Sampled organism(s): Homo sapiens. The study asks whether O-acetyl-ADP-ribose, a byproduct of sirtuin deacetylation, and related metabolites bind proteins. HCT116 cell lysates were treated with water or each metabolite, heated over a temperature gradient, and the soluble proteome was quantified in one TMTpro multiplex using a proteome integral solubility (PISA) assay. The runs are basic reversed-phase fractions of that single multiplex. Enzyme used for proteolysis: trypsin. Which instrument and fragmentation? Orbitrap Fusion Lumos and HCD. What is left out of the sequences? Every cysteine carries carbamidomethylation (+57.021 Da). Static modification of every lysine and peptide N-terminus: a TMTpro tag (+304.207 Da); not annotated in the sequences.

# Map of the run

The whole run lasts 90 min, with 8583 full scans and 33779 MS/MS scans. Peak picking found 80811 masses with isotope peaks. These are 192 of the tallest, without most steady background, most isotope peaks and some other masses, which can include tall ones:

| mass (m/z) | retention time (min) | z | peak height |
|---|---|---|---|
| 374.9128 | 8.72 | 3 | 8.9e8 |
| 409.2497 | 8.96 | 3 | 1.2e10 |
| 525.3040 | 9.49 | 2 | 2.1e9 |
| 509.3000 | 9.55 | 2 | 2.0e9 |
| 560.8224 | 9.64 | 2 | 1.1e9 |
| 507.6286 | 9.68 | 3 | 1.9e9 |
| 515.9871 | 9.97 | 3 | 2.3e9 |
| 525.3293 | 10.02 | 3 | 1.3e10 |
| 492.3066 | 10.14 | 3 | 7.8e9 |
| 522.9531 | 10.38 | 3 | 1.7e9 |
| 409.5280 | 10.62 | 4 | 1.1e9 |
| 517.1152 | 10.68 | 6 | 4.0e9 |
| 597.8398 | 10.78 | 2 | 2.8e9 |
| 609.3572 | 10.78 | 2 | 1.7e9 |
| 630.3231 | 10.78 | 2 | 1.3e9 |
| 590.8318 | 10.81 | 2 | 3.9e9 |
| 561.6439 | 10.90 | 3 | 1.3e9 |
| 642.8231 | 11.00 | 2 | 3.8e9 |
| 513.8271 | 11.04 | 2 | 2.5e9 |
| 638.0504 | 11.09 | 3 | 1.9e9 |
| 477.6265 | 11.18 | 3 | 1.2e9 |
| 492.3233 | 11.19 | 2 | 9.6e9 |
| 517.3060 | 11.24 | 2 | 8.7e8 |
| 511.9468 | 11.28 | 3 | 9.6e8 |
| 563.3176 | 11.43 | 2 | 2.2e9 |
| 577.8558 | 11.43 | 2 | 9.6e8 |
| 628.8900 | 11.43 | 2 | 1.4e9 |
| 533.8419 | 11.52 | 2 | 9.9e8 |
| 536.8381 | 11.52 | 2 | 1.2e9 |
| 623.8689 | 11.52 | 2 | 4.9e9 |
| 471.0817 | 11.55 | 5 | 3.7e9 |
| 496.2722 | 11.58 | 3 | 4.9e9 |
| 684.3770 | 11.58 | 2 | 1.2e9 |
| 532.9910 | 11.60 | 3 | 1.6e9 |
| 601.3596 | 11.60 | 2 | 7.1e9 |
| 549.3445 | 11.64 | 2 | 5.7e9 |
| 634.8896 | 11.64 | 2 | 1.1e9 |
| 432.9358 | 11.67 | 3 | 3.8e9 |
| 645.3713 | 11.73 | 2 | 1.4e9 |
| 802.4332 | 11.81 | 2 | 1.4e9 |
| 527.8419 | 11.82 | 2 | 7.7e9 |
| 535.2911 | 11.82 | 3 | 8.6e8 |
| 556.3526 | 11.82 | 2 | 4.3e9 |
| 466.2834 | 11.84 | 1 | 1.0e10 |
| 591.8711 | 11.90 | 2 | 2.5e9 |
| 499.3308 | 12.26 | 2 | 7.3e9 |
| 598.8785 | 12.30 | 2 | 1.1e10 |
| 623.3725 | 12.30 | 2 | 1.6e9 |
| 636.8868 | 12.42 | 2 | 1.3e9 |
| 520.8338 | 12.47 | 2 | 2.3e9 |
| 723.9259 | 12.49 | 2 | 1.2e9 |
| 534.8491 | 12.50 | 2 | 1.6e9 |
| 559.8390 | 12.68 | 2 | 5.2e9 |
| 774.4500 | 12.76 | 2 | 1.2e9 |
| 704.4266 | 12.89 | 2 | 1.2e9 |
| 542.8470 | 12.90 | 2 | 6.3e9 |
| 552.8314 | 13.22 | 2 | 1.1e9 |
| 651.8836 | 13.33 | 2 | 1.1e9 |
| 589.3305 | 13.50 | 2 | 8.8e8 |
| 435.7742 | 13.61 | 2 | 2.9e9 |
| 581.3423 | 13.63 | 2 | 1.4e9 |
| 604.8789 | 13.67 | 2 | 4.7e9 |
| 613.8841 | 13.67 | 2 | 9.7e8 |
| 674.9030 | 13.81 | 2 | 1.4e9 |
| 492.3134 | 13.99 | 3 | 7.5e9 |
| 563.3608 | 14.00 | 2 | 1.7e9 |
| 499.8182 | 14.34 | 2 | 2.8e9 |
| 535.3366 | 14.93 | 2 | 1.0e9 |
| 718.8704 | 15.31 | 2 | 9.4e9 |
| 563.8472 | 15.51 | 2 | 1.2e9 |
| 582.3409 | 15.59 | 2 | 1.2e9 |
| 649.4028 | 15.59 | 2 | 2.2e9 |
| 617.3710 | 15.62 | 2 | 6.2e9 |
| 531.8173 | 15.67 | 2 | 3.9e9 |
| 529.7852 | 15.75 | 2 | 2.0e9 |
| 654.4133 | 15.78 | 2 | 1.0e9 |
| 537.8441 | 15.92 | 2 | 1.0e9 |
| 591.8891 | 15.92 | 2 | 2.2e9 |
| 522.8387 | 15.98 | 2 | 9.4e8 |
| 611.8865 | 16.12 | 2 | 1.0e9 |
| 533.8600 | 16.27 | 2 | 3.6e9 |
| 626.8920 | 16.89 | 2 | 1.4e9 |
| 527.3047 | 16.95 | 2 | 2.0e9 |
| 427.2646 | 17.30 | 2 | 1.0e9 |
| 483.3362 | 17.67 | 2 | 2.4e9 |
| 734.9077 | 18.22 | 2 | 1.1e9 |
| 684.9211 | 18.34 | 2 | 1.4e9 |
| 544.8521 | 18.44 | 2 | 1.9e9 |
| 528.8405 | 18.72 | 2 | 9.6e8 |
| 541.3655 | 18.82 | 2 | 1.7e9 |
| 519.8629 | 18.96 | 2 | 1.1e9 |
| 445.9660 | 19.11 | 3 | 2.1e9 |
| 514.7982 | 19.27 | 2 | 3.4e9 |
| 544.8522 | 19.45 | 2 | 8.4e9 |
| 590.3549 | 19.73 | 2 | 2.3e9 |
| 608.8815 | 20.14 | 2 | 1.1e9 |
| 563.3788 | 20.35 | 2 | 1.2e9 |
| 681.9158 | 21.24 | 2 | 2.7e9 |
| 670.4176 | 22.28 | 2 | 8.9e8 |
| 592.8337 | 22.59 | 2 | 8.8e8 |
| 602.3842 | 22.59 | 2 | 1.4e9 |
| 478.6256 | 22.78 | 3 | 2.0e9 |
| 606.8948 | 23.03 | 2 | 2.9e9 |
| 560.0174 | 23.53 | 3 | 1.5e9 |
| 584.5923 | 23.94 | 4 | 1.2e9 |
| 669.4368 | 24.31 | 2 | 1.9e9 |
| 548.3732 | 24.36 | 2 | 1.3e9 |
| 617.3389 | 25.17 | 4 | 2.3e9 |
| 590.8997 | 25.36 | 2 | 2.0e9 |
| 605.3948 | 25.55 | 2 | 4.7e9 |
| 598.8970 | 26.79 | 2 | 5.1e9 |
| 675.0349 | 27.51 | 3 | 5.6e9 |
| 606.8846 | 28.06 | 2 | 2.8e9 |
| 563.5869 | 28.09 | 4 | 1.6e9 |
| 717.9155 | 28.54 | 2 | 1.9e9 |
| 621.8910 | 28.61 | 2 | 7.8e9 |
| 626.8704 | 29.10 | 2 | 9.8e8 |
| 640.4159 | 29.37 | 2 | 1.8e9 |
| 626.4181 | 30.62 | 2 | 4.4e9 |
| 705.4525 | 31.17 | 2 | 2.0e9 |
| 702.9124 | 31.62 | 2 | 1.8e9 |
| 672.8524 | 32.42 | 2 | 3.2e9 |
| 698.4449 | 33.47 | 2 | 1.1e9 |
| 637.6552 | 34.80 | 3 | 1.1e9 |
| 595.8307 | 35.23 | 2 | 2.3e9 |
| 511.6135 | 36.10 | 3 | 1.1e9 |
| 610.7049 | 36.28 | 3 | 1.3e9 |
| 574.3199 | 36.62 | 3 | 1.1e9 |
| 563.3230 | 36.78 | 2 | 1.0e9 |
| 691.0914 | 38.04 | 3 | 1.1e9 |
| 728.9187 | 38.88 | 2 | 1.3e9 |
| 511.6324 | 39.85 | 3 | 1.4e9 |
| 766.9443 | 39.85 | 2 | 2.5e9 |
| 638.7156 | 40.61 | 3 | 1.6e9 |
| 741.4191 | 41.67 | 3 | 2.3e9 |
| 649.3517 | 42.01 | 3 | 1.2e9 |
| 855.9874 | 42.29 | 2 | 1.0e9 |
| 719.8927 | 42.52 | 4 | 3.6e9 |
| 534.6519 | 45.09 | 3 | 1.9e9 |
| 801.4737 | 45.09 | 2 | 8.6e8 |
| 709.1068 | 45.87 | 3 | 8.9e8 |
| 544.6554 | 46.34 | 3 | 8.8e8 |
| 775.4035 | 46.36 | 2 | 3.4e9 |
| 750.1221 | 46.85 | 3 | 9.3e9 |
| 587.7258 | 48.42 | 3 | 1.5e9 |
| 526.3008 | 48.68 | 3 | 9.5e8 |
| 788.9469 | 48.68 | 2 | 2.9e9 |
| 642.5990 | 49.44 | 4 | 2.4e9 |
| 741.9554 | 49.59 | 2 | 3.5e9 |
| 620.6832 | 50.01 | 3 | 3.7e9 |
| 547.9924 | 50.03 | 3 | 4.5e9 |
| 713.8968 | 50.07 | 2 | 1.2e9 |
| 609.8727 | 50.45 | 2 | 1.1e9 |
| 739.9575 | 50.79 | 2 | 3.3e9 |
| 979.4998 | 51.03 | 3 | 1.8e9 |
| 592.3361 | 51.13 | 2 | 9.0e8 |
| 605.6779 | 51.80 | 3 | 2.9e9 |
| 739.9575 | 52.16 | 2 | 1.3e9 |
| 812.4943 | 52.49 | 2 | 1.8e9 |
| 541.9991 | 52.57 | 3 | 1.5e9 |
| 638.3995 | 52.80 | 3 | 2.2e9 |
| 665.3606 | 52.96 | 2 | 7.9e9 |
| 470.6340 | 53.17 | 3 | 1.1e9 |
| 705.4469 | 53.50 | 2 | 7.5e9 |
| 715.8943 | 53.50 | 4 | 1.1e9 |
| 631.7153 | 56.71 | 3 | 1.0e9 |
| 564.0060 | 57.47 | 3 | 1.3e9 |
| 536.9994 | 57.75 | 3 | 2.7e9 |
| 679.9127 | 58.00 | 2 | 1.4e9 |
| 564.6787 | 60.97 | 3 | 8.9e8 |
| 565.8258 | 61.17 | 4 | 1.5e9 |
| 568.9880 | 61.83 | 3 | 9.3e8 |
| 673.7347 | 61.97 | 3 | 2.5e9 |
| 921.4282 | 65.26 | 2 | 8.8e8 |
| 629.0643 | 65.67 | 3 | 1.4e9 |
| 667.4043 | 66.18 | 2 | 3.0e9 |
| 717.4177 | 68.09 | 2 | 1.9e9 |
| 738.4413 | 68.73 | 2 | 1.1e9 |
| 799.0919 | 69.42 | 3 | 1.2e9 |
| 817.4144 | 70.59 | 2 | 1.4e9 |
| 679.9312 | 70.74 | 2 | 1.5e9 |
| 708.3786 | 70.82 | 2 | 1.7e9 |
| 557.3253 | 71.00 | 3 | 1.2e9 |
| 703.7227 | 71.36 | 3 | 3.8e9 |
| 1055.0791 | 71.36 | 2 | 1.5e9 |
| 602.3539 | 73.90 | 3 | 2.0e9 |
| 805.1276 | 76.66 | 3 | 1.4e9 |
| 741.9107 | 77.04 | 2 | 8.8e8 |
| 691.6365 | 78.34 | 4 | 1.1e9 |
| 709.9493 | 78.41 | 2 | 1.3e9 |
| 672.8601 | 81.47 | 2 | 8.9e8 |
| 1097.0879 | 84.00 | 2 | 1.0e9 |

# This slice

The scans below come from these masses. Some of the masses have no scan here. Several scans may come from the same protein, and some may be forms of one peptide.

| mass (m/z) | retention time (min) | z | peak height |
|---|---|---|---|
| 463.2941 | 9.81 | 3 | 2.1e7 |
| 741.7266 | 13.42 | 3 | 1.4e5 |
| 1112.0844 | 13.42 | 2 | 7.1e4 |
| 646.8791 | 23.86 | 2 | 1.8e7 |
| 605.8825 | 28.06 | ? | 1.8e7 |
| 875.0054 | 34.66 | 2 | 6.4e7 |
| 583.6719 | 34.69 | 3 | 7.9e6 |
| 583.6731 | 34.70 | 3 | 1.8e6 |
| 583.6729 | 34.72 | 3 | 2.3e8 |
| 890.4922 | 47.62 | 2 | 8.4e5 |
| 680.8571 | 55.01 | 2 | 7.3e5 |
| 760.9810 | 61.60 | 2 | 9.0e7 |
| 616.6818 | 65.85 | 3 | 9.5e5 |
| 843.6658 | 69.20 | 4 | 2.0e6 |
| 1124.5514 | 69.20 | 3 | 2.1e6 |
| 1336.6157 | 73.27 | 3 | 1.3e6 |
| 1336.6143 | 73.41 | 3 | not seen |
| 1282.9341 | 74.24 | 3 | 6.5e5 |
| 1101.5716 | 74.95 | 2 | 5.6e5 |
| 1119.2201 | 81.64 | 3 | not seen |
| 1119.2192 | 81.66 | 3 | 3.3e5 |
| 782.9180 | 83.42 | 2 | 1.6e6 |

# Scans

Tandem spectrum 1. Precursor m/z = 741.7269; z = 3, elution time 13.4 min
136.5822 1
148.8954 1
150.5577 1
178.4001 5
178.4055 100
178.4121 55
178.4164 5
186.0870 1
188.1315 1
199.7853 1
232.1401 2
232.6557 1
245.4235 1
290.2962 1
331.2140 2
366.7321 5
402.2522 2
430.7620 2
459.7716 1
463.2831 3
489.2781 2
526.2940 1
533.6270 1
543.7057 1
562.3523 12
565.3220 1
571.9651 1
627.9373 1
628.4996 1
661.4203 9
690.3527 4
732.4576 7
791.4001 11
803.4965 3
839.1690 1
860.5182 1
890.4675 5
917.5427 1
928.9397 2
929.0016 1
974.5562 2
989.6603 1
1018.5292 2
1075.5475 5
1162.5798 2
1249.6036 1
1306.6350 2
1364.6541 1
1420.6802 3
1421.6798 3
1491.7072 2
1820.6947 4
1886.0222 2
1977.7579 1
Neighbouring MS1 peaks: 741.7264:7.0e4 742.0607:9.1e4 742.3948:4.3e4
Matched peaks: y2 at 232.14 | y5 at 489.28 | y7 at 690.35 | y8 at 791.40 | y9 at 890.47 | y10 at 1018.53 | y11 at 1075.55 | y12 at 1162.58 | y13 at 1249.60 | y14 at 1306.64 | y16 at 1420.68 | y17 at 1491.71 | b2 at 463.28 | b3 at 562.35 | b4 at 661.42 | b5 at 732.46 | b6 at 803.50 | b7 at 860.52 | b8 at 917.54 | b9 at 974.56 | int(AGG) at 186.09 | y16 M+1 at 1421.68
Sequence: SAVVAAGGGSSGQVTSNGSIGR (prob. 99%)

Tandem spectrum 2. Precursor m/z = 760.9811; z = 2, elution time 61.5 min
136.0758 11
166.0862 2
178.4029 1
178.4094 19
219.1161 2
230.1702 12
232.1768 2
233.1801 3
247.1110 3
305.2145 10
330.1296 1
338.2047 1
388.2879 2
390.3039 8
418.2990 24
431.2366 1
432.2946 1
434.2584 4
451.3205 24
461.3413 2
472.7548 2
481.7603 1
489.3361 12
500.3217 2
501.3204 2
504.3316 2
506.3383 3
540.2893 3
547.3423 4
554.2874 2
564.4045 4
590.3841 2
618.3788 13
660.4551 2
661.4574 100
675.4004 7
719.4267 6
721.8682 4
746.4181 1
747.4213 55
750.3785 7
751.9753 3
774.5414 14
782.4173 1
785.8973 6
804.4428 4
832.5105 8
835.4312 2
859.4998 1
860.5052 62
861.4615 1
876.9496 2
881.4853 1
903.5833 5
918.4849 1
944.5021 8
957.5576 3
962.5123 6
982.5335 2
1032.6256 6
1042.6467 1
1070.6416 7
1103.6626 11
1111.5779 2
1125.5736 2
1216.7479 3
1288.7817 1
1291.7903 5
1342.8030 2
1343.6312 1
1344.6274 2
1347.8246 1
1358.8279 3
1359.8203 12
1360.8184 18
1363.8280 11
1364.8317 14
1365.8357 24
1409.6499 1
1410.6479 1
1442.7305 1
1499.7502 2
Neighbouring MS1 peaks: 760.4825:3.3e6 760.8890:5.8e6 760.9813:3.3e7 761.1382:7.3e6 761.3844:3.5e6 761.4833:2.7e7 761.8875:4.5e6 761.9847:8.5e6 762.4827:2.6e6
Matched peaks: y1 at 451.32 | y2 at 564.40 | y3 at 661.46 | y4 at 774.54 | y5 at 903.58 | y6 at 1032.63 | y7 at 1103.66 | b1 at 418.30 | b2 at 489.34 | b3 at 618.38 | b4 at 747.42 | b5 at 860.51 | b6 at 957.56 | b7 at 1070.64 | a1 at 390.30 | a2 at 461.34 | a3 at 590.38 | a4 at 719.43 | a5 at 832.51 | a7 at 1042.65 | prec-H2O^2 at 751.98 | int(AEE) at 330.13 | intact tag at 305.21
Sequence: LAEEIPLK (prob. 99%)

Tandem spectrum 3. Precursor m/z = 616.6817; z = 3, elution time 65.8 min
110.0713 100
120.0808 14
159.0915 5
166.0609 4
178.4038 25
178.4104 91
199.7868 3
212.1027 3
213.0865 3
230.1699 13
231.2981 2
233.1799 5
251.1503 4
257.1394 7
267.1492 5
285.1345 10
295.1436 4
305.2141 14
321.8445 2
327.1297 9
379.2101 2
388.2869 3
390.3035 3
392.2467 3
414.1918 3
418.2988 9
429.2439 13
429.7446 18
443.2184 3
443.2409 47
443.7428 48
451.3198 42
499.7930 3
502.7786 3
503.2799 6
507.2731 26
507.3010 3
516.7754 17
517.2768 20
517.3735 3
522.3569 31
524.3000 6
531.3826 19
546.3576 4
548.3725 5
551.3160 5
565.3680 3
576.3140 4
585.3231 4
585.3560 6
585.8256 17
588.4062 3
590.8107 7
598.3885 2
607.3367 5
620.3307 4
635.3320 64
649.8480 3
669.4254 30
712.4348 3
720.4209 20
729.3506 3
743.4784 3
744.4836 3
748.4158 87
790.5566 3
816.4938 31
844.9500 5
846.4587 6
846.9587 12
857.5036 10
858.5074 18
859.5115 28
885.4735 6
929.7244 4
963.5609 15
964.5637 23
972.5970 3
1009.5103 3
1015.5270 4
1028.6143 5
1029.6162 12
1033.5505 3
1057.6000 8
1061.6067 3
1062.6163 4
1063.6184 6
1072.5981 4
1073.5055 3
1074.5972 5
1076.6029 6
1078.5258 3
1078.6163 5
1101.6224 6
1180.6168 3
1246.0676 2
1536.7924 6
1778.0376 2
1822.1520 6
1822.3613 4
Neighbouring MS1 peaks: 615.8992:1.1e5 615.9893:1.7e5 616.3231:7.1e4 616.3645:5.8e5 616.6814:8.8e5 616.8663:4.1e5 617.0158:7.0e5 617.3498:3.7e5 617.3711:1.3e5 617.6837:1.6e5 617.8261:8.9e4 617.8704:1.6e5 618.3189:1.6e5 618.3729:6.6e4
Matched peaks: y1 at 451.32 | y2 at 522.36 | y3 at 669.43 | y4 at 816.49 | y5 at 963.56 | b1 at 392.25 | b2 at 507.27 | b3 at 635.33 | b4 at 748.42 | b5 at 885.47 | b5^2 at 443.24 | b6^2 at 516.78 | a3 at 607.34 | a4 at 720.42 | int(IH) at 251.15 | int(HF-CO) at 257.14 | int(FF-CO) at 267.15 | int(HF) at 285.13 | int(FF) at 295.14 | int(QIH) at 379.21 | imm H at 110.07 | imm F at 120.08 | intact tag at 305.21 | b5^2 M+1 at 443.74 | b6^2 M+1 at 517.28
Sequence: SDQIHFFFAK (prob. 99%)

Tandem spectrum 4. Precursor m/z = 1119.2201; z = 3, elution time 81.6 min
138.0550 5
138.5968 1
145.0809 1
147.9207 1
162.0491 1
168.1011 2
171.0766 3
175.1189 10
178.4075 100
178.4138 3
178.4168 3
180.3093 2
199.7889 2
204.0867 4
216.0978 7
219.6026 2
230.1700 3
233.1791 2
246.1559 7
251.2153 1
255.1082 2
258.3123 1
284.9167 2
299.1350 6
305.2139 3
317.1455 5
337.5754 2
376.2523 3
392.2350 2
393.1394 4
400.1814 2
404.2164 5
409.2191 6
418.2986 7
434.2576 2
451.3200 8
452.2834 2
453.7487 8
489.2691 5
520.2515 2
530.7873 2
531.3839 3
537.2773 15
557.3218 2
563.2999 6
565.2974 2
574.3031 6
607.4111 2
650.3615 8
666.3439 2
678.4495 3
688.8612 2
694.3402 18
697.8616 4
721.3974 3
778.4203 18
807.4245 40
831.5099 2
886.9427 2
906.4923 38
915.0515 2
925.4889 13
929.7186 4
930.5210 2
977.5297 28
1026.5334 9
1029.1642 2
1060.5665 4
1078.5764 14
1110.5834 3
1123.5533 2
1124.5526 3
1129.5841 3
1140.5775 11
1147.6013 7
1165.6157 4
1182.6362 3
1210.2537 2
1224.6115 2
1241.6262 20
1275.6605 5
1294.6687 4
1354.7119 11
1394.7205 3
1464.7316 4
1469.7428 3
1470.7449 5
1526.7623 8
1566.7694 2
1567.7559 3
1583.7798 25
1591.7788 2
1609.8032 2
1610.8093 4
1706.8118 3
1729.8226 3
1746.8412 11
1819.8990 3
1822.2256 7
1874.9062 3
Matched peaks: y1 at 175.12 | y2 at 246.16 | y3 at 409.22 | y4 at 537.28 | y5 at 650.36 | y6 at 721.40 | y7 at 778.42 | y8 at 925.49 | y9 at 1026.53 | y10 at 1140.58 | y11 at 1241.63 | y12 at 1354.71 | y13 at 1469.74 | y14 at 1526.76 | y15 at 1583.78 | y16 at 1746.84 | y17 at 1874.91 | b1 at 434.26 | b2 at 563.30 | b3 at 694.34 | b4 at 807.42 | b5 at 906.49 | b6 at 977.53 | b7 at 1078.58 | b8 at 1165.62 | b10 at 1394.72 | b12 at 1609.80 | y4-NH3 at 520.25 | y10-NH3 at 1123.55 | y11-NH3 at 1224.61 | y16-NH3 at 1729.82 | b7-H2O at 1060.57 | b8-H2O at 1147.60 | b9-H2O at 1275.66 | b11-NH3 at 1464.73 | a3 at 666.34 | int(SQ) at 216.10 | int(TSQ-H2O) at 299.14 | int(TSQ) at 317.15 | int(YGGD) at 393.14 | intact tag at 305.21 | y13 M+1 at 1470.74 | b12 M+1 at 1610.81
Sequence: EEMIVATSQTSQYGGDLTNTFGAIQYAR (prob. 99%)

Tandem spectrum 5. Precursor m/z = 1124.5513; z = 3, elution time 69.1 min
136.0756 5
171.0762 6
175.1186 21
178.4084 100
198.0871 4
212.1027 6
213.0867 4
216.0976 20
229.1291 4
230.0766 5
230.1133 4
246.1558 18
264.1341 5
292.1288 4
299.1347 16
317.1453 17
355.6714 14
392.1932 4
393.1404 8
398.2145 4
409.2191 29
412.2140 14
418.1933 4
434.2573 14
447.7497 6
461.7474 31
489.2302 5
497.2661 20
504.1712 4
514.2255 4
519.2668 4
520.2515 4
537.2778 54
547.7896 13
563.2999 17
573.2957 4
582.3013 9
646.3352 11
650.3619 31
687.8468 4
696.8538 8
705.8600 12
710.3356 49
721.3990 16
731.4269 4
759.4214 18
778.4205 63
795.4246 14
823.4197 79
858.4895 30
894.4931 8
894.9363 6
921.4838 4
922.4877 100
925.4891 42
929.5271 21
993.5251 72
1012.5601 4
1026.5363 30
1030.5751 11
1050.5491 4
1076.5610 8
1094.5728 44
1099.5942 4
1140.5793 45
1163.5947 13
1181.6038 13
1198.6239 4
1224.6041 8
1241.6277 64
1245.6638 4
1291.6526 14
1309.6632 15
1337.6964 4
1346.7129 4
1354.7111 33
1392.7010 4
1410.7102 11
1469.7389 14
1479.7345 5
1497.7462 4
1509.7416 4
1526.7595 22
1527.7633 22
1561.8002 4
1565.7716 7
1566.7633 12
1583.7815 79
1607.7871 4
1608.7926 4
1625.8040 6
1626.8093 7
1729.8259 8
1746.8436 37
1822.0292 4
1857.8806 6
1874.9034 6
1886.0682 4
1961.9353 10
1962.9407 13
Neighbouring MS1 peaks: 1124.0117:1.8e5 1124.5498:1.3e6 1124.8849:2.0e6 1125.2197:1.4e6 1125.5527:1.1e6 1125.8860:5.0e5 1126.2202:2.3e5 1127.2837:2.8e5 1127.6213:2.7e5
Compared with scan 4, this peptide measures about 15.99 Da heavier. Recurring here: scan 4's y10, y11, y12, y13, y14, y15, y16 and y17. Shifted by that mass: scan 4's b3 to 710.34, b4 to 823.42, b5 to 922.49, b6 to 993.53, b7 to 1094.57.
Matched peaks: y1 at 175.12 | y2 at 246.16 | y3 at 409.22 | y4 at 537.28 | y5 at 650.36 | y6 at 721.40 | y7 at 778.42 | y8 at 925.49 | y9 at 1026.54 | y10 at 1140.58 | y11 at 1241.63 | y12 at 1354.71 | y13 at 1469.74 | y14 at 1526.76 | y15 at 1583.78 | y16 at 1746.84 | y17 at 1874.90 | y18 at 1961.94 | b1 at 434.26 | b2 at 563.30 | b3 at 710.34 | b4 at 823.42 | b5 at 922.49 | b6 at 993.53 | b7 at 1094.57 | b8 at 1181.60 | b9 at 1309.66 | b10 at 1410.71 | b11 at 1497.75 | b12 at 1625.80 | y2-NH3 at 229.13 | y3-NH3 at 392.19 | y4-H2O at 519.27 | y4-NH3 at 520.25 | y11-NH3 at 1224.60 | y12-NH3 at 1337.70 | y14-NH3 at 1509.74 | y15-H2O at 1565.77 | y15-NH3 at 1566.76 | y16-NH3 at 1729.83 | y17-NH3 at 1857.88 | b3-CH4SO at 646.34 | b4-CH4SO at 759.42 | b5-CH4SO at 858.49 | b6-CH4SO at 929.53 | b7-CH4SO at 1030.58 | b7-H2O at 1076.56 | b8-H2O at 1163.59 | b9-CH4SO at 1245.66 | b9-H2O at 1291.65 | b10-CH4SO at 1346.71 | b10-H2O at 1392.70 | b11-H2O at 1479.73 | b12-CH4SO at 1561.80 | b12-H2O at 1607.79 | a4 at 795.42 | a5 at 894.49 | int(SQ-H2O) at 198.09 | int(QT-H2O) at 212.10 | int(SQ) at 216.10 | int(GGD) at 230.08 | int(QT) at 230.11 | int(QY-CO) at 264.13 | int(QY) at 292.13 | int(TSQ-H2O) at 299.13 | int(TSQ) at 317.15 | int(YGGD) at 393.14 | int(TSQT) at 418.19 | imm Y at 136.08 | y14 M+1 at 1527.76 | b12-H2O M+1 at 1608.79 | b12 M+1 at 1626.81 | y18 M+1 at 1962.94
Sequence: EEM(+15.99)IVATSQTSQYGGDLTNTFGAIQYAR (prob. 99%)

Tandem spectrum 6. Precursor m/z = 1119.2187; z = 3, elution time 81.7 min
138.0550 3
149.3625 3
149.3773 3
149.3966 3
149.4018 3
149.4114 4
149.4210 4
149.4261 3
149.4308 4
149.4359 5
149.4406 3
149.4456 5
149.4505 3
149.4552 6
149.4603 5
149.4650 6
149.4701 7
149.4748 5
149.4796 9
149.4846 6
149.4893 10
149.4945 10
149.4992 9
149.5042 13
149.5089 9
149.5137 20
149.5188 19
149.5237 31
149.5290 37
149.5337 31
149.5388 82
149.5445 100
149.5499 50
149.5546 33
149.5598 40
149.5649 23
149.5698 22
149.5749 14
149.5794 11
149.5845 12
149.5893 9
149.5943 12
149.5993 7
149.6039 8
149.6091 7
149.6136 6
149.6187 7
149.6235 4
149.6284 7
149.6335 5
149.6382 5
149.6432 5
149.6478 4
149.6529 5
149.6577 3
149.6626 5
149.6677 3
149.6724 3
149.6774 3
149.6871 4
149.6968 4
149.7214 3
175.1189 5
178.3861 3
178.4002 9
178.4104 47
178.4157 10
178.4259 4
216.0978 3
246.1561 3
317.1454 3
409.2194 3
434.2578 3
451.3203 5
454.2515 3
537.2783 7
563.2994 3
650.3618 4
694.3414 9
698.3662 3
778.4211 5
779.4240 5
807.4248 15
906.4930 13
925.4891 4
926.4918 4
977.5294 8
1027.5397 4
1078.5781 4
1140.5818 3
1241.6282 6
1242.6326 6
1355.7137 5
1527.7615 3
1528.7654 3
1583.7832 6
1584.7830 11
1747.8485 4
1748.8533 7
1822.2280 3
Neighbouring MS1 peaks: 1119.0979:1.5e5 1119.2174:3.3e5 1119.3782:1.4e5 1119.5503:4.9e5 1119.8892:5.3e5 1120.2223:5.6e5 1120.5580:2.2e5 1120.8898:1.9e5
Same precursor as scan 4 and at about the same time. The peaks in common include scan 4's y3, y4, y5, y7, y8, y10, y11 and y15.
Matched peaks: y1 at 175.12 | y2 at 246.16 | y3 at 409.22 | y4 at 537.28 | y5 at 650.36 | y7 at 778.42 | y8 at 925.49 | y10 at 1140.58 | y11 at 1241.63 | y15 at 1583.78 | b1 at 434.26 | b2 at 563.30 | b3 at 694.34 | b4 at 807.42 | b5 at 906.49 | b6 at 977.53 | b7 at 1078.58 | y8 M+1 at 926.49 | y11 M+1 at 1242.63
Sequence: EEMIVATSQTSQYGGDLTNTFGAIQYAR (prob. 90%)

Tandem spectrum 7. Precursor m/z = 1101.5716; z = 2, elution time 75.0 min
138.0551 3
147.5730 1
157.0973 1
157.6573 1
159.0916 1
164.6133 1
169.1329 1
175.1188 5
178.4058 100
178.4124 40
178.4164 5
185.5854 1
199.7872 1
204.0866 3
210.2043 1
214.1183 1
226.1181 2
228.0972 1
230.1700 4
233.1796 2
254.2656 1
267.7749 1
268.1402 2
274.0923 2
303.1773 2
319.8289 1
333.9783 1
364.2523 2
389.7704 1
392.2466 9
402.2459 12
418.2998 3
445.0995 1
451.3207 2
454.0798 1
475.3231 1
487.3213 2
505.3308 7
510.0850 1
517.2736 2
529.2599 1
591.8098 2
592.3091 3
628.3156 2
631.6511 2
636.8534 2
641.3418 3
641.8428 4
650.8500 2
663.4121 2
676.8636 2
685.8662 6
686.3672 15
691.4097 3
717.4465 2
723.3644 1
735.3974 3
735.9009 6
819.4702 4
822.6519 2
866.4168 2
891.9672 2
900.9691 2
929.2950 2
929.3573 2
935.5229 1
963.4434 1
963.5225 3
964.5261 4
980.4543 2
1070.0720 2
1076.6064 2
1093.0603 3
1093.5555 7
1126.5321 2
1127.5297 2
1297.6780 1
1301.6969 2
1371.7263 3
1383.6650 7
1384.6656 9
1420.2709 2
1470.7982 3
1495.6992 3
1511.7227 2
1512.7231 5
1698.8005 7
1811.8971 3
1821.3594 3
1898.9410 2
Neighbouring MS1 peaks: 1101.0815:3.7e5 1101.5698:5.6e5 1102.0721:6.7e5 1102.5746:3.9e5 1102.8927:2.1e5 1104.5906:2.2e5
Matched peaks: y1 at 175.12 | y2 at 303.18 | y3 at 402.25 | y4 at 517.27 | y9 at 1126.53 | y12 at 1383.67 | y13 at 1511.72 | b1 at 392.25 | b2 at 505.33 | b3 at 691.41 | b4 at 819.47 | b6 at 963.52 | b7 at 1076.61 | b2-H2O at 487.32 | a1 at 364.25 | a3 at 663.41 | a6 at 935.52 | prec-NH3^2 at 1093.06 | imm W at 159.09 | prec-NH3^2 M+1 at 1093.56 | y12 M+1 at 1384.67
Sequence: SLWQGSLFNANYDVQR (prob. 99%)

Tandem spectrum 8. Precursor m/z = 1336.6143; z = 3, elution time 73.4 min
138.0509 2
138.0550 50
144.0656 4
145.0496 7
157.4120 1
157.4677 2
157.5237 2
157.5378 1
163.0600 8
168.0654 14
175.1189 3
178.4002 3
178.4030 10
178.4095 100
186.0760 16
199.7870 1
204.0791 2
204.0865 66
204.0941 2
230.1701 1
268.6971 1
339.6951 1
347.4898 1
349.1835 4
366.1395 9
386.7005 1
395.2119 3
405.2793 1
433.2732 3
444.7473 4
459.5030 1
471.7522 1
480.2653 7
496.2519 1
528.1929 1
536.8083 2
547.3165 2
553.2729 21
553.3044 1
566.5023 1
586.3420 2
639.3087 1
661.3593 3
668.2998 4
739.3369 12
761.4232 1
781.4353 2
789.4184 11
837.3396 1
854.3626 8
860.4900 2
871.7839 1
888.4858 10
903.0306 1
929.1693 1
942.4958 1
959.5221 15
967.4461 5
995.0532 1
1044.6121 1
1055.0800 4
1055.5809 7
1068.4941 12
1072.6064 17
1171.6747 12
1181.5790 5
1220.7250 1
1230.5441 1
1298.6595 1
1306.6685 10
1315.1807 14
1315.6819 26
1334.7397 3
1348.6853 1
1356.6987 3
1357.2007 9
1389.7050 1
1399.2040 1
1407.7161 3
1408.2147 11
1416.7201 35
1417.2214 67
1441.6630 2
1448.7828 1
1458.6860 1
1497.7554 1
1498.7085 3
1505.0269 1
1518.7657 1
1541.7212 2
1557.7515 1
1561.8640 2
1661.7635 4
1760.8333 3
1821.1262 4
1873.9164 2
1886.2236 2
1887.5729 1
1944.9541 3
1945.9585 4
Matched peaks: y1 at 175.12 | y3 at 349.18 | y4 at 496.25 | y5 at 553.27 | y6 at 668.30 | y7 at 739.34 | y8 at 854.36 | y9 at 967.45 | y10 at 1068.49 | y11 at 1181.58 | y13 at 1458.69 | y14 at 1557.75 | b1 at 433.27 | b2 at 547.32 | b3 at 661.36 | b4 at 789.42 | b5 at 888.49 | b6 at 959.52 | b7 at 1072.61 | b8 at 1171.67 | b9 at 1334.74 | b10 at 1448.78 | b11 at 1561.86 | y8-NH3 at 837.34 | y12-H2O^2 at 639.31 | y13-NH3 at 1441.66 | b6-NH3 at 942.50 | b7-NH3 at 1055.58 | a1 at 405.28 | a4 at 761.42 | a5 at 860.49 | a7 at 1044.61 | oxonium HexNAc fragment at 138.06 | oxonium HexNAc fragment at 144.07 | oxonium HexNAc-2H2O at 168.07 | oxonium HexNAc-H2O at 186.08 | oxonium HexNAc at 204.09 | oxonium HexHexNAc at 366.14 | oxonium Hex2HexNAc at 528.19 | Y0^2 at 1315.18 | Y1^2 at 1416.72 | Y0^2 M+1 at 1315.68 | Y1^2 M+1 at 1417.22
Sequence: QNNQVAIVYN(+1378.48)ITLDADGFSSR (prob. 90%)

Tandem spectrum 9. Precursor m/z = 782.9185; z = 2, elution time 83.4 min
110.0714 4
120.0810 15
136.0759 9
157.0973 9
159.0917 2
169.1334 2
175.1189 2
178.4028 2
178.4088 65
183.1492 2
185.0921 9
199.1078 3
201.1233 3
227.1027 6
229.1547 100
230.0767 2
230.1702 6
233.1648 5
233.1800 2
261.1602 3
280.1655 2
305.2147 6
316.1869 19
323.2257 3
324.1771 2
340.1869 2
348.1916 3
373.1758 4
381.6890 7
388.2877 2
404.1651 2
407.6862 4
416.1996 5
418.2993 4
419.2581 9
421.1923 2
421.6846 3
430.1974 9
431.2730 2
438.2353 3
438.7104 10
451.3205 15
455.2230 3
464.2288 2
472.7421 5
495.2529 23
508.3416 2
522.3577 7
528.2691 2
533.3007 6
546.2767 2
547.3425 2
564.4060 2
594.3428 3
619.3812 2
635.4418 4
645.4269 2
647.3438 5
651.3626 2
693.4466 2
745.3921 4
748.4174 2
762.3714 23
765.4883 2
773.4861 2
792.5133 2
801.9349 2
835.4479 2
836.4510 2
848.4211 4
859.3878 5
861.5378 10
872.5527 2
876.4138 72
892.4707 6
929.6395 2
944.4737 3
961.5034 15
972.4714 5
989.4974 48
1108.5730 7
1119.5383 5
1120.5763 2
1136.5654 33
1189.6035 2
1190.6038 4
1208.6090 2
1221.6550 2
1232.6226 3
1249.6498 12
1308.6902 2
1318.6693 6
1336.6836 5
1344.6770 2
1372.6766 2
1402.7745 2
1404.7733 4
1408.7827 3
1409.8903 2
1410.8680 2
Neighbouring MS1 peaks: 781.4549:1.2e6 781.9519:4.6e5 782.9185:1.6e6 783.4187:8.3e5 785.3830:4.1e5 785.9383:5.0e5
Matched peaks: y2 at 229.15 | y3 at 316.19 | b1 at 419.26 | b2 at 533.30 | b3 at 647.34 | b4 at 762.37 | b5 at 876.41 | b6 at 989.50 | b7 at 1136.57 | b8 at 1249.65 | b9 at 1336.68 | b5-NH3 at 859.39 | b6-NH3 at 972.47 | b7-NH3 at 1119.54 | b8-NH3 at 1232.62 | b9-H2O at 1318.67 | a5 at 848.42 | a6 at 961.50 | a7 at 1108.57 | a8 at 1221.66 | a9 at 1308.69 | int(SP-CO) at 157.10 | int(SP) at 185.09 | int(LS) at 201.12 | int(ND) at 230.08 | int(IF-CO) at 233.16 | int(IF) at 261.16 | int(FLS) at 348.19 | imm F at 120.08 | intact tag at 305.21
Sequence: NNNDNIFLSPL (prob. 99%)

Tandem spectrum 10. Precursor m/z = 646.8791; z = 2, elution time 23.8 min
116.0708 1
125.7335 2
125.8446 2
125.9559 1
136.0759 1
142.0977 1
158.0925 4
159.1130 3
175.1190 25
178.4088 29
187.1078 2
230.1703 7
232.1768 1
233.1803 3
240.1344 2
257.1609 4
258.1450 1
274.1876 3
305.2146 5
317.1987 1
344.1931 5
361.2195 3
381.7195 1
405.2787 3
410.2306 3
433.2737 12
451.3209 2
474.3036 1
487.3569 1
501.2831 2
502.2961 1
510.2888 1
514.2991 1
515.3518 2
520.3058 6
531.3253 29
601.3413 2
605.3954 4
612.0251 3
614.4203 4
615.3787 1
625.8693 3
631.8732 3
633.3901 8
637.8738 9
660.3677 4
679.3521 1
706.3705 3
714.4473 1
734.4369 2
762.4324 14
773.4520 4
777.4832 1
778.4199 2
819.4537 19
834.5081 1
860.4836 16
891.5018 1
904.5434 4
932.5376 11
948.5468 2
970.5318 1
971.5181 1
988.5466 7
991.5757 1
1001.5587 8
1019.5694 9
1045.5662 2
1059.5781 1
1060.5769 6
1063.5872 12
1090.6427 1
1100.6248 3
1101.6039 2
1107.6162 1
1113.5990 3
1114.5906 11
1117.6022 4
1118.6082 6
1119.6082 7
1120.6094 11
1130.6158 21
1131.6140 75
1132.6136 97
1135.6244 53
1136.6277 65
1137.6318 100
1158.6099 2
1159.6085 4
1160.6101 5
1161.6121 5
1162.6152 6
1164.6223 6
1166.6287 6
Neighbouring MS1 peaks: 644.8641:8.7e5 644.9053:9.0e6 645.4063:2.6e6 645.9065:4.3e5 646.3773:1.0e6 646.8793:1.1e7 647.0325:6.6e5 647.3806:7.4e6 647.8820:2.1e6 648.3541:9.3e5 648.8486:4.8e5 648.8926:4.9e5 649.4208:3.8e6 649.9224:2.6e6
Matched peaks: y1 at 175.12 | y2 at 274.19 | y3 at 361.22 | y4 at 474.30 | y5 at 531.33 | y6 at 660.37 | y7 at 773.45 | y8 at 860.48 | b1 at 433.27 | b2 at 520.31 | b3 at 633.39 | b4 at 762.43 | b5 at 819.45 | b6 at 932.54 | b7 at 1019.57 | y1-NH3 at 158.09 | y2-NH3 at 257.16 | y3-NH3 at 344.19 | y5-NH3 at 514.30 | b2-H2O at 502.30 | b3-H2O at 615.38 | b7-H2O at 1001.56 | b8-H2O at 1100.62 | b8-NH3 at 1101.60 | a1 at 405.28 | a3 at 605.40 | a4 at 734.44 | a6 at 904.54 | a7 at 991.58 | prec-H2O^2 at 637.87 | int(GLS-H2O) at 240.13 | int(GLS) at 258.15 | intact tag at 305.21
Sequence: QSLEGLSVR (prob. 99%)

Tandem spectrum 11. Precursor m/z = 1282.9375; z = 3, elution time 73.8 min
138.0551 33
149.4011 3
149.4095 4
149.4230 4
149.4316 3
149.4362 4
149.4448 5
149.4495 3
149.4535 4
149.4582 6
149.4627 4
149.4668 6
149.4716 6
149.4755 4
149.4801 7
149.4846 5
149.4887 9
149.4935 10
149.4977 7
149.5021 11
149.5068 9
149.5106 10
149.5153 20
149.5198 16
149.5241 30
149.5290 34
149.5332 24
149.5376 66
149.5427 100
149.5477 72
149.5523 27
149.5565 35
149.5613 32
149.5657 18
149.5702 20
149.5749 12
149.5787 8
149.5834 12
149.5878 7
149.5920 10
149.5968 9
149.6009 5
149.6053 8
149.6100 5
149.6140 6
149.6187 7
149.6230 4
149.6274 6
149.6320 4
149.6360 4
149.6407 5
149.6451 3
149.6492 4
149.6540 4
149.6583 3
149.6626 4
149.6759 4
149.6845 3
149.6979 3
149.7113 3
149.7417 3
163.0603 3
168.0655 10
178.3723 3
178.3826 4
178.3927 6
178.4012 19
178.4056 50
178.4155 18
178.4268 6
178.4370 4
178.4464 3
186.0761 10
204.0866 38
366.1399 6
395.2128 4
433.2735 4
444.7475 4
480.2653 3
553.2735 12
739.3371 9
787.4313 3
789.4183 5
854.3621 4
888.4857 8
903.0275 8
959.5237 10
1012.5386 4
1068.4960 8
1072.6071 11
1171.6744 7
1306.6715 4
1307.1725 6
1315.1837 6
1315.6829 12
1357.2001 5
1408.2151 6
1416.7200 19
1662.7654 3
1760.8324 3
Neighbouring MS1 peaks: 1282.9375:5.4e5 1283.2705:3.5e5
Matched peaks: y5 at 553.27 | y7 at 739.34 | y8 at 854.36 | y10 at 1068.50 | b1 at 433.27 | b4 at 789.42 | b5 at 888.49 | b6 at 959.52 | b7 at 1072.61 | b8 at 1171.67 | oxonium HexNAc fragment at 138.06 | oxonium HexNAc-2H2O at 168.07 | oxonium HexNAc-H2O at 186.08 | oxonium HexNAc at 204.09 | oxonium HexHexNAc at 366.14 | Y0^2 at 1315.18 | Y1^2 at 1416.72 | Y0^2 M+1 at 1315.68
Sequence: QNNQVAIVYN(+1216.42)ITLDADGFSSR picked at isotope +1 (prob. 90%)

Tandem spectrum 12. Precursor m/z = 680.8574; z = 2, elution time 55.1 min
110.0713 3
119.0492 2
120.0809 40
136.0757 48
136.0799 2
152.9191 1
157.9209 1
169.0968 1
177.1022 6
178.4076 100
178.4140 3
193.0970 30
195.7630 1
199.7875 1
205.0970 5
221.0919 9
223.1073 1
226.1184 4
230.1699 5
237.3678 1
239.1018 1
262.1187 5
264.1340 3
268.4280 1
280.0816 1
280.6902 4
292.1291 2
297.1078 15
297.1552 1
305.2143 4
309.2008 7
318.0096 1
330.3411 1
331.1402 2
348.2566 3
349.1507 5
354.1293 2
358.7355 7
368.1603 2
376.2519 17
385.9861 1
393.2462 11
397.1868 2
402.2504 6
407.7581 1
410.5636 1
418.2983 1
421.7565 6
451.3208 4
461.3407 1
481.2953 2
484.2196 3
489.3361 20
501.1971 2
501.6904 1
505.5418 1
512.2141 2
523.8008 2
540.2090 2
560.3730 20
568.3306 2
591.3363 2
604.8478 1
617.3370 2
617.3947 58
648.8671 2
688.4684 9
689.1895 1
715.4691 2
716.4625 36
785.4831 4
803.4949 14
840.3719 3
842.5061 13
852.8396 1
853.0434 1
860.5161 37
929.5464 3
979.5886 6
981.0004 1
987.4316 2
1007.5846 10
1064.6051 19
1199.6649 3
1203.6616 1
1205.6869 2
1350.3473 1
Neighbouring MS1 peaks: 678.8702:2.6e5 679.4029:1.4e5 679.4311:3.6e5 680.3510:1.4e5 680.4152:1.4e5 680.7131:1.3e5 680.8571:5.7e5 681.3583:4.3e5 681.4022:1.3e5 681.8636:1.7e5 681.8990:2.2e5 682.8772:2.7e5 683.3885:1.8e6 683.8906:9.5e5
Matched peaks: y2 at 297.11 | y3 at 354.13 | y4 at 501.20 | b1 at 376.25 | b2 at 489.34 | b3 at 560.37 | b4 at 617.39 | b5 at 716.46 | b6 at 803.49 | b7 at 860.52 | b8 at 1007.58 | b9 at 1064.61 | y5-H2O at 540.21 | b6-H2O at 785.48 | b7-H2O at 842.51 | a1 at 348.26 | a2 at 461.34 | a5 at 688.47 | a8 at 979.59 | int(GF-CO) at 177.10 | int(GY-CO) at 193.10 | int(GF) at 205.10 | int(GY) at 221.09 | int(GFG) at 262.12 | int(SGF) at 292.13 | int(SGFG) at 349.15 | int(FGY) at 368.16 | imm F at 120.08 | imm Y at 136.08 | intact tag at 305.21
Sequence: AIAGVSGFGYD (prob. 99%)

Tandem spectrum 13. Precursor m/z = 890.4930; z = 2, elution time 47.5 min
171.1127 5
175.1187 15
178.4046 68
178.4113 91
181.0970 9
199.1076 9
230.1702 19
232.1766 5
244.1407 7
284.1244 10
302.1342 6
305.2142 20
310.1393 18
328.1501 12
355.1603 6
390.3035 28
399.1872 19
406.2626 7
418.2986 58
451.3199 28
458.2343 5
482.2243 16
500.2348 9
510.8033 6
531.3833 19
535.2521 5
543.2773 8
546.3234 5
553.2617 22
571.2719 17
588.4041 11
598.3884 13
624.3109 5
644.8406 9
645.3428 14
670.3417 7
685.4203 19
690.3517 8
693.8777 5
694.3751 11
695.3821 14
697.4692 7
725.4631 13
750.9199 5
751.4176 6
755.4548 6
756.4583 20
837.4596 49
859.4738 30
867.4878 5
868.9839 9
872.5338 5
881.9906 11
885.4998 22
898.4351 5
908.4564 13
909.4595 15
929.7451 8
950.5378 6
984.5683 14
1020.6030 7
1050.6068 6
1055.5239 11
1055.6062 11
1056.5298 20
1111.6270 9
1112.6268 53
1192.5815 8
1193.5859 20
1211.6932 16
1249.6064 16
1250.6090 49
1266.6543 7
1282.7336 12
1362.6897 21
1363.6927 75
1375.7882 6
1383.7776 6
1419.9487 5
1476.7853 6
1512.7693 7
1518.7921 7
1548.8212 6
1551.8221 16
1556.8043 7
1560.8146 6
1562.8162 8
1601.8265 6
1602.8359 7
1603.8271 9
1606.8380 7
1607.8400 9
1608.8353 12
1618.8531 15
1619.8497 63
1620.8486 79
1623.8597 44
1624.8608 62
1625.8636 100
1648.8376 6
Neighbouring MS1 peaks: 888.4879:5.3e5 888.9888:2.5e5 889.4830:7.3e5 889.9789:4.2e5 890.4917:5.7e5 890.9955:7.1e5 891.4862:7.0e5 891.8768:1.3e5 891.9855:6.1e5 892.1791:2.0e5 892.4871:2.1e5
Matched peaks: y1 at 175.12 | y6 at 690.35 | y8 at 908.46 | y9 at 1055.52 | y10 at 1192.58 | y11 at 1249.61 | y12 at 1362.69 | b1 at 418.30 | b2 at 531.38 | b3 at 588.40 | b4 at 725.46 | b5 at 872.53 | y4-NH3 at 458.23 | b10-NH3^2 at 695.38 | a1 at 390.30 | a4 at 697.47 | intact tag at 305.21 | y8 M+1 at 909.46
Sequence: IIGHFFASQTAQR (prob. 90%)

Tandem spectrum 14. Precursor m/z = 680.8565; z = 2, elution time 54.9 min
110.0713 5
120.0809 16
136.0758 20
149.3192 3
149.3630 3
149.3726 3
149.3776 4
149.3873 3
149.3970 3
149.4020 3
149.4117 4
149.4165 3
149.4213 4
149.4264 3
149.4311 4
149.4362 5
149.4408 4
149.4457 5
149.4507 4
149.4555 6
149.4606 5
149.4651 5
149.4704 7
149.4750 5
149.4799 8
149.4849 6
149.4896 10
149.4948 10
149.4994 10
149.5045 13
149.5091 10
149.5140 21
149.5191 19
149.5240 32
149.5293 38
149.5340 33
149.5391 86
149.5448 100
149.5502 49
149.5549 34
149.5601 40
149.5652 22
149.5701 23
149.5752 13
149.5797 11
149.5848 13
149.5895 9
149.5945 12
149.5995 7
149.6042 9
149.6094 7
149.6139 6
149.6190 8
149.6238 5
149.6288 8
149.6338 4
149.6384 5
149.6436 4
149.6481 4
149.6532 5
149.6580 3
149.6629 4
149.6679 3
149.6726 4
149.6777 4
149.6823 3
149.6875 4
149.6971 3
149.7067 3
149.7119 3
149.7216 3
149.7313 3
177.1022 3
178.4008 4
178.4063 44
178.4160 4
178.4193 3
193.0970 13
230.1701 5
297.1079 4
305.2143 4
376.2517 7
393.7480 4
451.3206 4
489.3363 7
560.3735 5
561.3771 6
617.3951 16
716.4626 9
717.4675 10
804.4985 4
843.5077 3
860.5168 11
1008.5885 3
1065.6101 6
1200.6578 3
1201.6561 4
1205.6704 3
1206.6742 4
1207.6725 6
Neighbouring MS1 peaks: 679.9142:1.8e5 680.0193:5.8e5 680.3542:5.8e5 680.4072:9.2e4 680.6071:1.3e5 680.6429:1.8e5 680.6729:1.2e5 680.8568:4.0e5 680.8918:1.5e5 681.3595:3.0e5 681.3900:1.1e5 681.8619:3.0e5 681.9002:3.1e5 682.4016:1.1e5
Same precursor as scan 12 and at about the same time. Shared peaks include that scan's b1, b2, b3, b4, b5, b7 and y2.
Matched peaks: y2 at 297.11 | b1 at 376.25 | b2 at 489.34 | b3 at 560.37 | b4 at 617.40 | b5 at 716.46 | b7 at 860.52 | imm F at 120.08 | imm Y at 136.08 | intact tag at 305.21
Sequence: AIAGVSGFGYD (prob. 65%)

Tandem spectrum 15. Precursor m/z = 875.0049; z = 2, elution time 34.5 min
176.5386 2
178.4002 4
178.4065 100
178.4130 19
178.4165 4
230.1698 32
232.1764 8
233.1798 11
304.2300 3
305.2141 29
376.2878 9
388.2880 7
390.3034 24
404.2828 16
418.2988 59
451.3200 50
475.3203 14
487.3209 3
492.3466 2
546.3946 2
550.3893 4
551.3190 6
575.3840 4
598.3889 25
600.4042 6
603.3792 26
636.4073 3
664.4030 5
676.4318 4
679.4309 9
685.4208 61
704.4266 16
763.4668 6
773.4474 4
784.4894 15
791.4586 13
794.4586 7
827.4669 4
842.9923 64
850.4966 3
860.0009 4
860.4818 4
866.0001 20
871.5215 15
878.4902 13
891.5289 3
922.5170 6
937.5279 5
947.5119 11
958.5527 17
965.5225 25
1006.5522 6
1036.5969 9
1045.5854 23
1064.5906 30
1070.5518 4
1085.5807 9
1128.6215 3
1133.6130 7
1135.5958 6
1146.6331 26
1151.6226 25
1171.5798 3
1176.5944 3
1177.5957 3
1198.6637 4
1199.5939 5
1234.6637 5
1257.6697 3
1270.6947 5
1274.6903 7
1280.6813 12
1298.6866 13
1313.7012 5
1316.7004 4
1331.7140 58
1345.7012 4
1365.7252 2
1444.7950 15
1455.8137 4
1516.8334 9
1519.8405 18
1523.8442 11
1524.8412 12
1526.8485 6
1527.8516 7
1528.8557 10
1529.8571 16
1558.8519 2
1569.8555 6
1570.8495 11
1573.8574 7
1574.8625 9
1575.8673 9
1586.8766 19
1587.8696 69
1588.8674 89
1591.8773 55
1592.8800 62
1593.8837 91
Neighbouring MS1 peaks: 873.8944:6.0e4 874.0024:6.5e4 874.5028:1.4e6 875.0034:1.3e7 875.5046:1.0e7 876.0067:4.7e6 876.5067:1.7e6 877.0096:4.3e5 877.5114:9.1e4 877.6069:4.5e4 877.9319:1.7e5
Matched peaks: y1 at 451.32 | y2 at 598.39 | y3 at 685.42 | y4 at 784.49 | y5 at 871.52 | y6 at 958.55 | y7 at 1045.59 | y8 at 1146.63 | y9 at 1274.69 | y10 at 1331.71 | b1 at 418.30 | b2 at 475.32 | b3 at 603.38 | b4 at 704.43 | b5 at 791.46 | b6 at 878.49 | b7 at 965.52 | b8 at 1064.59 | b9 at 1151.62 | b10 at 1298.69 | y8-H2O at 1128.62 | y9-NH3 at 1257.67 | y10-H2O at 1313.70 | b5-H2O at 773.45 | b6-H2O at 860.48 | b7-H2O at 947.51 | b9-H2O at 1133.61 | b10-H2O at 1280.68 | a1 at 390.30 | a3 at 575.38 | a4 at 676.43 | a5 at 763.47 | a6 at 850.50 | a7 at 937.53 | a8 at 1036.60 | a10 at 1270.69 | prec-H2O^2 at 866.00 | intact tag at 305.21
Sequence: IGQTSSSVSFK (prob. 99%)

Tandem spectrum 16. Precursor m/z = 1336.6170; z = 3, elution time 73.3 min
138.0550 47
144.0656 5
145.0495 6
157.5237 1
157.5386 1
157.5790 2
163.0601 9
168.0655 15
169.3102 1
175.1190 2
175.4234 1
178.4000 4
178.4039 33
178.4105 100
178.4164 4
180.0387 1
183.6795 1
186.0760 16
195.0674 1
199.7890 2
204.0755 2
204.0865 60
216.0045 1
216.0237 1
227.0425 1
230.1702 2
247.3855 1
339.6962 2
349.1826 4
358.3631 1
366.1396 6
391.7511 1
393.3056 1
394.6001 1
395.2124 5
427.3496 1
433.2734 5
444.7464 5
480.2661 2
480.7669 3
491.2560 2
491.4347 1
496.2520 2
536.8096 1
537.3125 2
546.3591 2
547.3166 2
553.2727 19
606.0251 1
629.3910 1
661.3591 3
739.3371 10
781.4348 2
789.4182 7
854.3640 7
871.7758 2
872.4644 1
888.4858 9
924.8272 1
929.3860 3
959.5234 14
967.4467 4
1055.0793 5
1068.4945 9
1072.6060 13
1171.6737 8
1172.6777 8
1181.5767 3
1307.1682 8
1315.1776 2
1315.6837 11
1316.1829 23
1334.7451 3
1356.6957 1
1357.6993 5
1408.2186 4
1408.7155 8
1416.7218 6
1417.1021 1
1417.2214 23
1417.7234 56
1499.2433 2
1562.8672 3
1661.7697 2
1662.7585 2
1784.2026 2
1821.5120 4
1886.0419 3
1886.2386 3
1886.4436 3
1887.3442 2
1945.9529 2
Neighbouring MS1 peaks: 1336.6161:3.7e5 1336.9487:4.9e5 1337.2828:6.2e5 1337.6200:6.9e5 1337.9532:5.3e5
Matched peaks: y1 at 175.12 | y3 at 349.18 | y4 at 496.25 | y5 at 553.27 | y7 at 739.34 | y8 at 854.36 | y9 at 967.45 | y10 at 1068.49 | y11 at 1181.58 | b1 at 433.27 | b2 at 547.32 | b3 at 661.36 | b4 at 789.42 | b5 at 888.49 | b6 at 959.52 | b7 at 1072.61 | b8 at 1171.67 | b9 at 1334.75 | oxonium HexNAc fragment at 138.06 | oxonium HexNAc fragment at 144.07 | oxonium HexNAc-2H2O at 168.07 | oxonium HexNAc-H2O at 186.08 | oxonium HexNAc at 204.09 | oxonium HexHexNAc at 366.14 | Y0^2 at 1315.18 | Y1^2 at 1416.72 | b8 M+1 at 1172.68
Sequence: QNNQVAIVYN(+1378.48)ITLDADGFSSR (prob. 90%)

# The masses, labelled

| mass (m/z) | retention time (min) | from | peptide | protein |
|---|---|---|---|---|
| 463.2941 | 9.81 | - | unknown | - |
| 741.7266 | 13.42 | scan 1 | SAVVAAGGGSSGQVTSNGSIGR | CLPTM1 |
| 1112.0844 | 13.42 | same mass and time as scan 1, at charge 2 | SAVVAAGGGSSGQVTSNGSIGR | CLPTM1 |
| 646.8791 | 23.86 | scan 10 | QSLEGLSVR | CLPTM1 |
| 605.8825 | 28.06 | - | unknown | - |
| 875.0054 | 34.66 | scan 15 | IGQTSSSVSFK | ITGA2 |
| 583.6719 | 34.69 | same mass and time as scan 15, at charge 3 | IGQTSSSVSFK | ITGA2 |
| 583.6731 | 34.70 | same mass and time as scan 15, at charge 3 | IGQTSSSVSFK | ITGA2 |
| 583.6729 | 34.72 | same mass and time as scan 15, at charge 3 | IGQTSSSVSFK | ITGA2 |
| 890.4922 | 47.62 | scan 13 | IIGHFFASQTAQR | IGF2BP2 |
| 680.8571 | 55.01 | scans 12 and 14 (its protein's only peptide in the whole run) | AIAGVSGFGYD | EIF3G (rests on one peptide) |
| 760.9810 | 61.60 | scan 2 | LAEEIPLK | IGF2BP2 |
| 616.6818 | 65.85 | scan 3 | SDQIHFFFAK | SERPINC1 of Bos taurus, a contaminant |
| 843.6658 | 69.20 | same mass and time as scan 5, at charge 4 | EEM(+15.99)IVATSQTSQYGGDLTNTFGAIQYAR | ITGA2 |
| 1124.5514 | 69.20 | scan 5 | EEM(+15.99)IVATSQTSQYGGDLTNTFGAIQYAR | ITGA2 |
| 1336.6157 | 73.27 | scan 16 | QNNQVAIVYN(+1378.48)ITLDADGFSSR | ITGA2 |
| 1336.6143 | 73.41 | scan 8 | QNNQVAIVYN(+1378.48)ITLDADGFSSR | ITGA2 |
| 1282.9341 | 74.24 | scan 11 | QNNQVAIVYN(+1216.42)ITLDADGFSSR picked at isotope +1 | ITGA2 |
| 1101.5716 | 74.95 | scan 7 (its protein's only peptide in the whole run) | SLWQGSLFNANYDVQR | MESD (rests on one peptide) |
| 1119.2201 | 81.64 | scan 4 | EEMIVATSQTSQYGGDLTNTFGAIQYAR | ITGA2 |
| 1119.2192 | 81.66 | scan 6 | EEMIVATSQTSQYGGDLTNTFGAIQYAR | ITGA2 |
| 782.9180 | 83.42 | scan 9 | NNNDNIFLSPL | SERPINC1 of Bos taurus, a contaminant |

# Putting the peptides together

- Scans 1 and 10: 2 peptides of Putative lipid scramblase CLPTM1 (CLPTM1, O96005). These scans cover residues 12-33 and 386-394 of its 669 residues.
- Scans 2 and 13: 2 peptides of Insulin-like growth factor 2 mRNA-binding protein 2 (IGF2BP2, Q9Y6M1). These scans cover residues 271-278 and 561-573 of its 599 residues.
- Scans 3 and 9: 2 peptides of Antithrombin-III (SERPINC1, P41361, Bos taurus), a common contaminant. These scans cover residues 104-114 and 149-158 of its 465 residues.
- Scans 4, 5, 6, 8, 11, 15 and 16: 3 peptides of Integrin alpha-2 (ITGA2, P17301). These scans cover residues 233-260, 690-710 and 1028-1038 of its 1181 residues.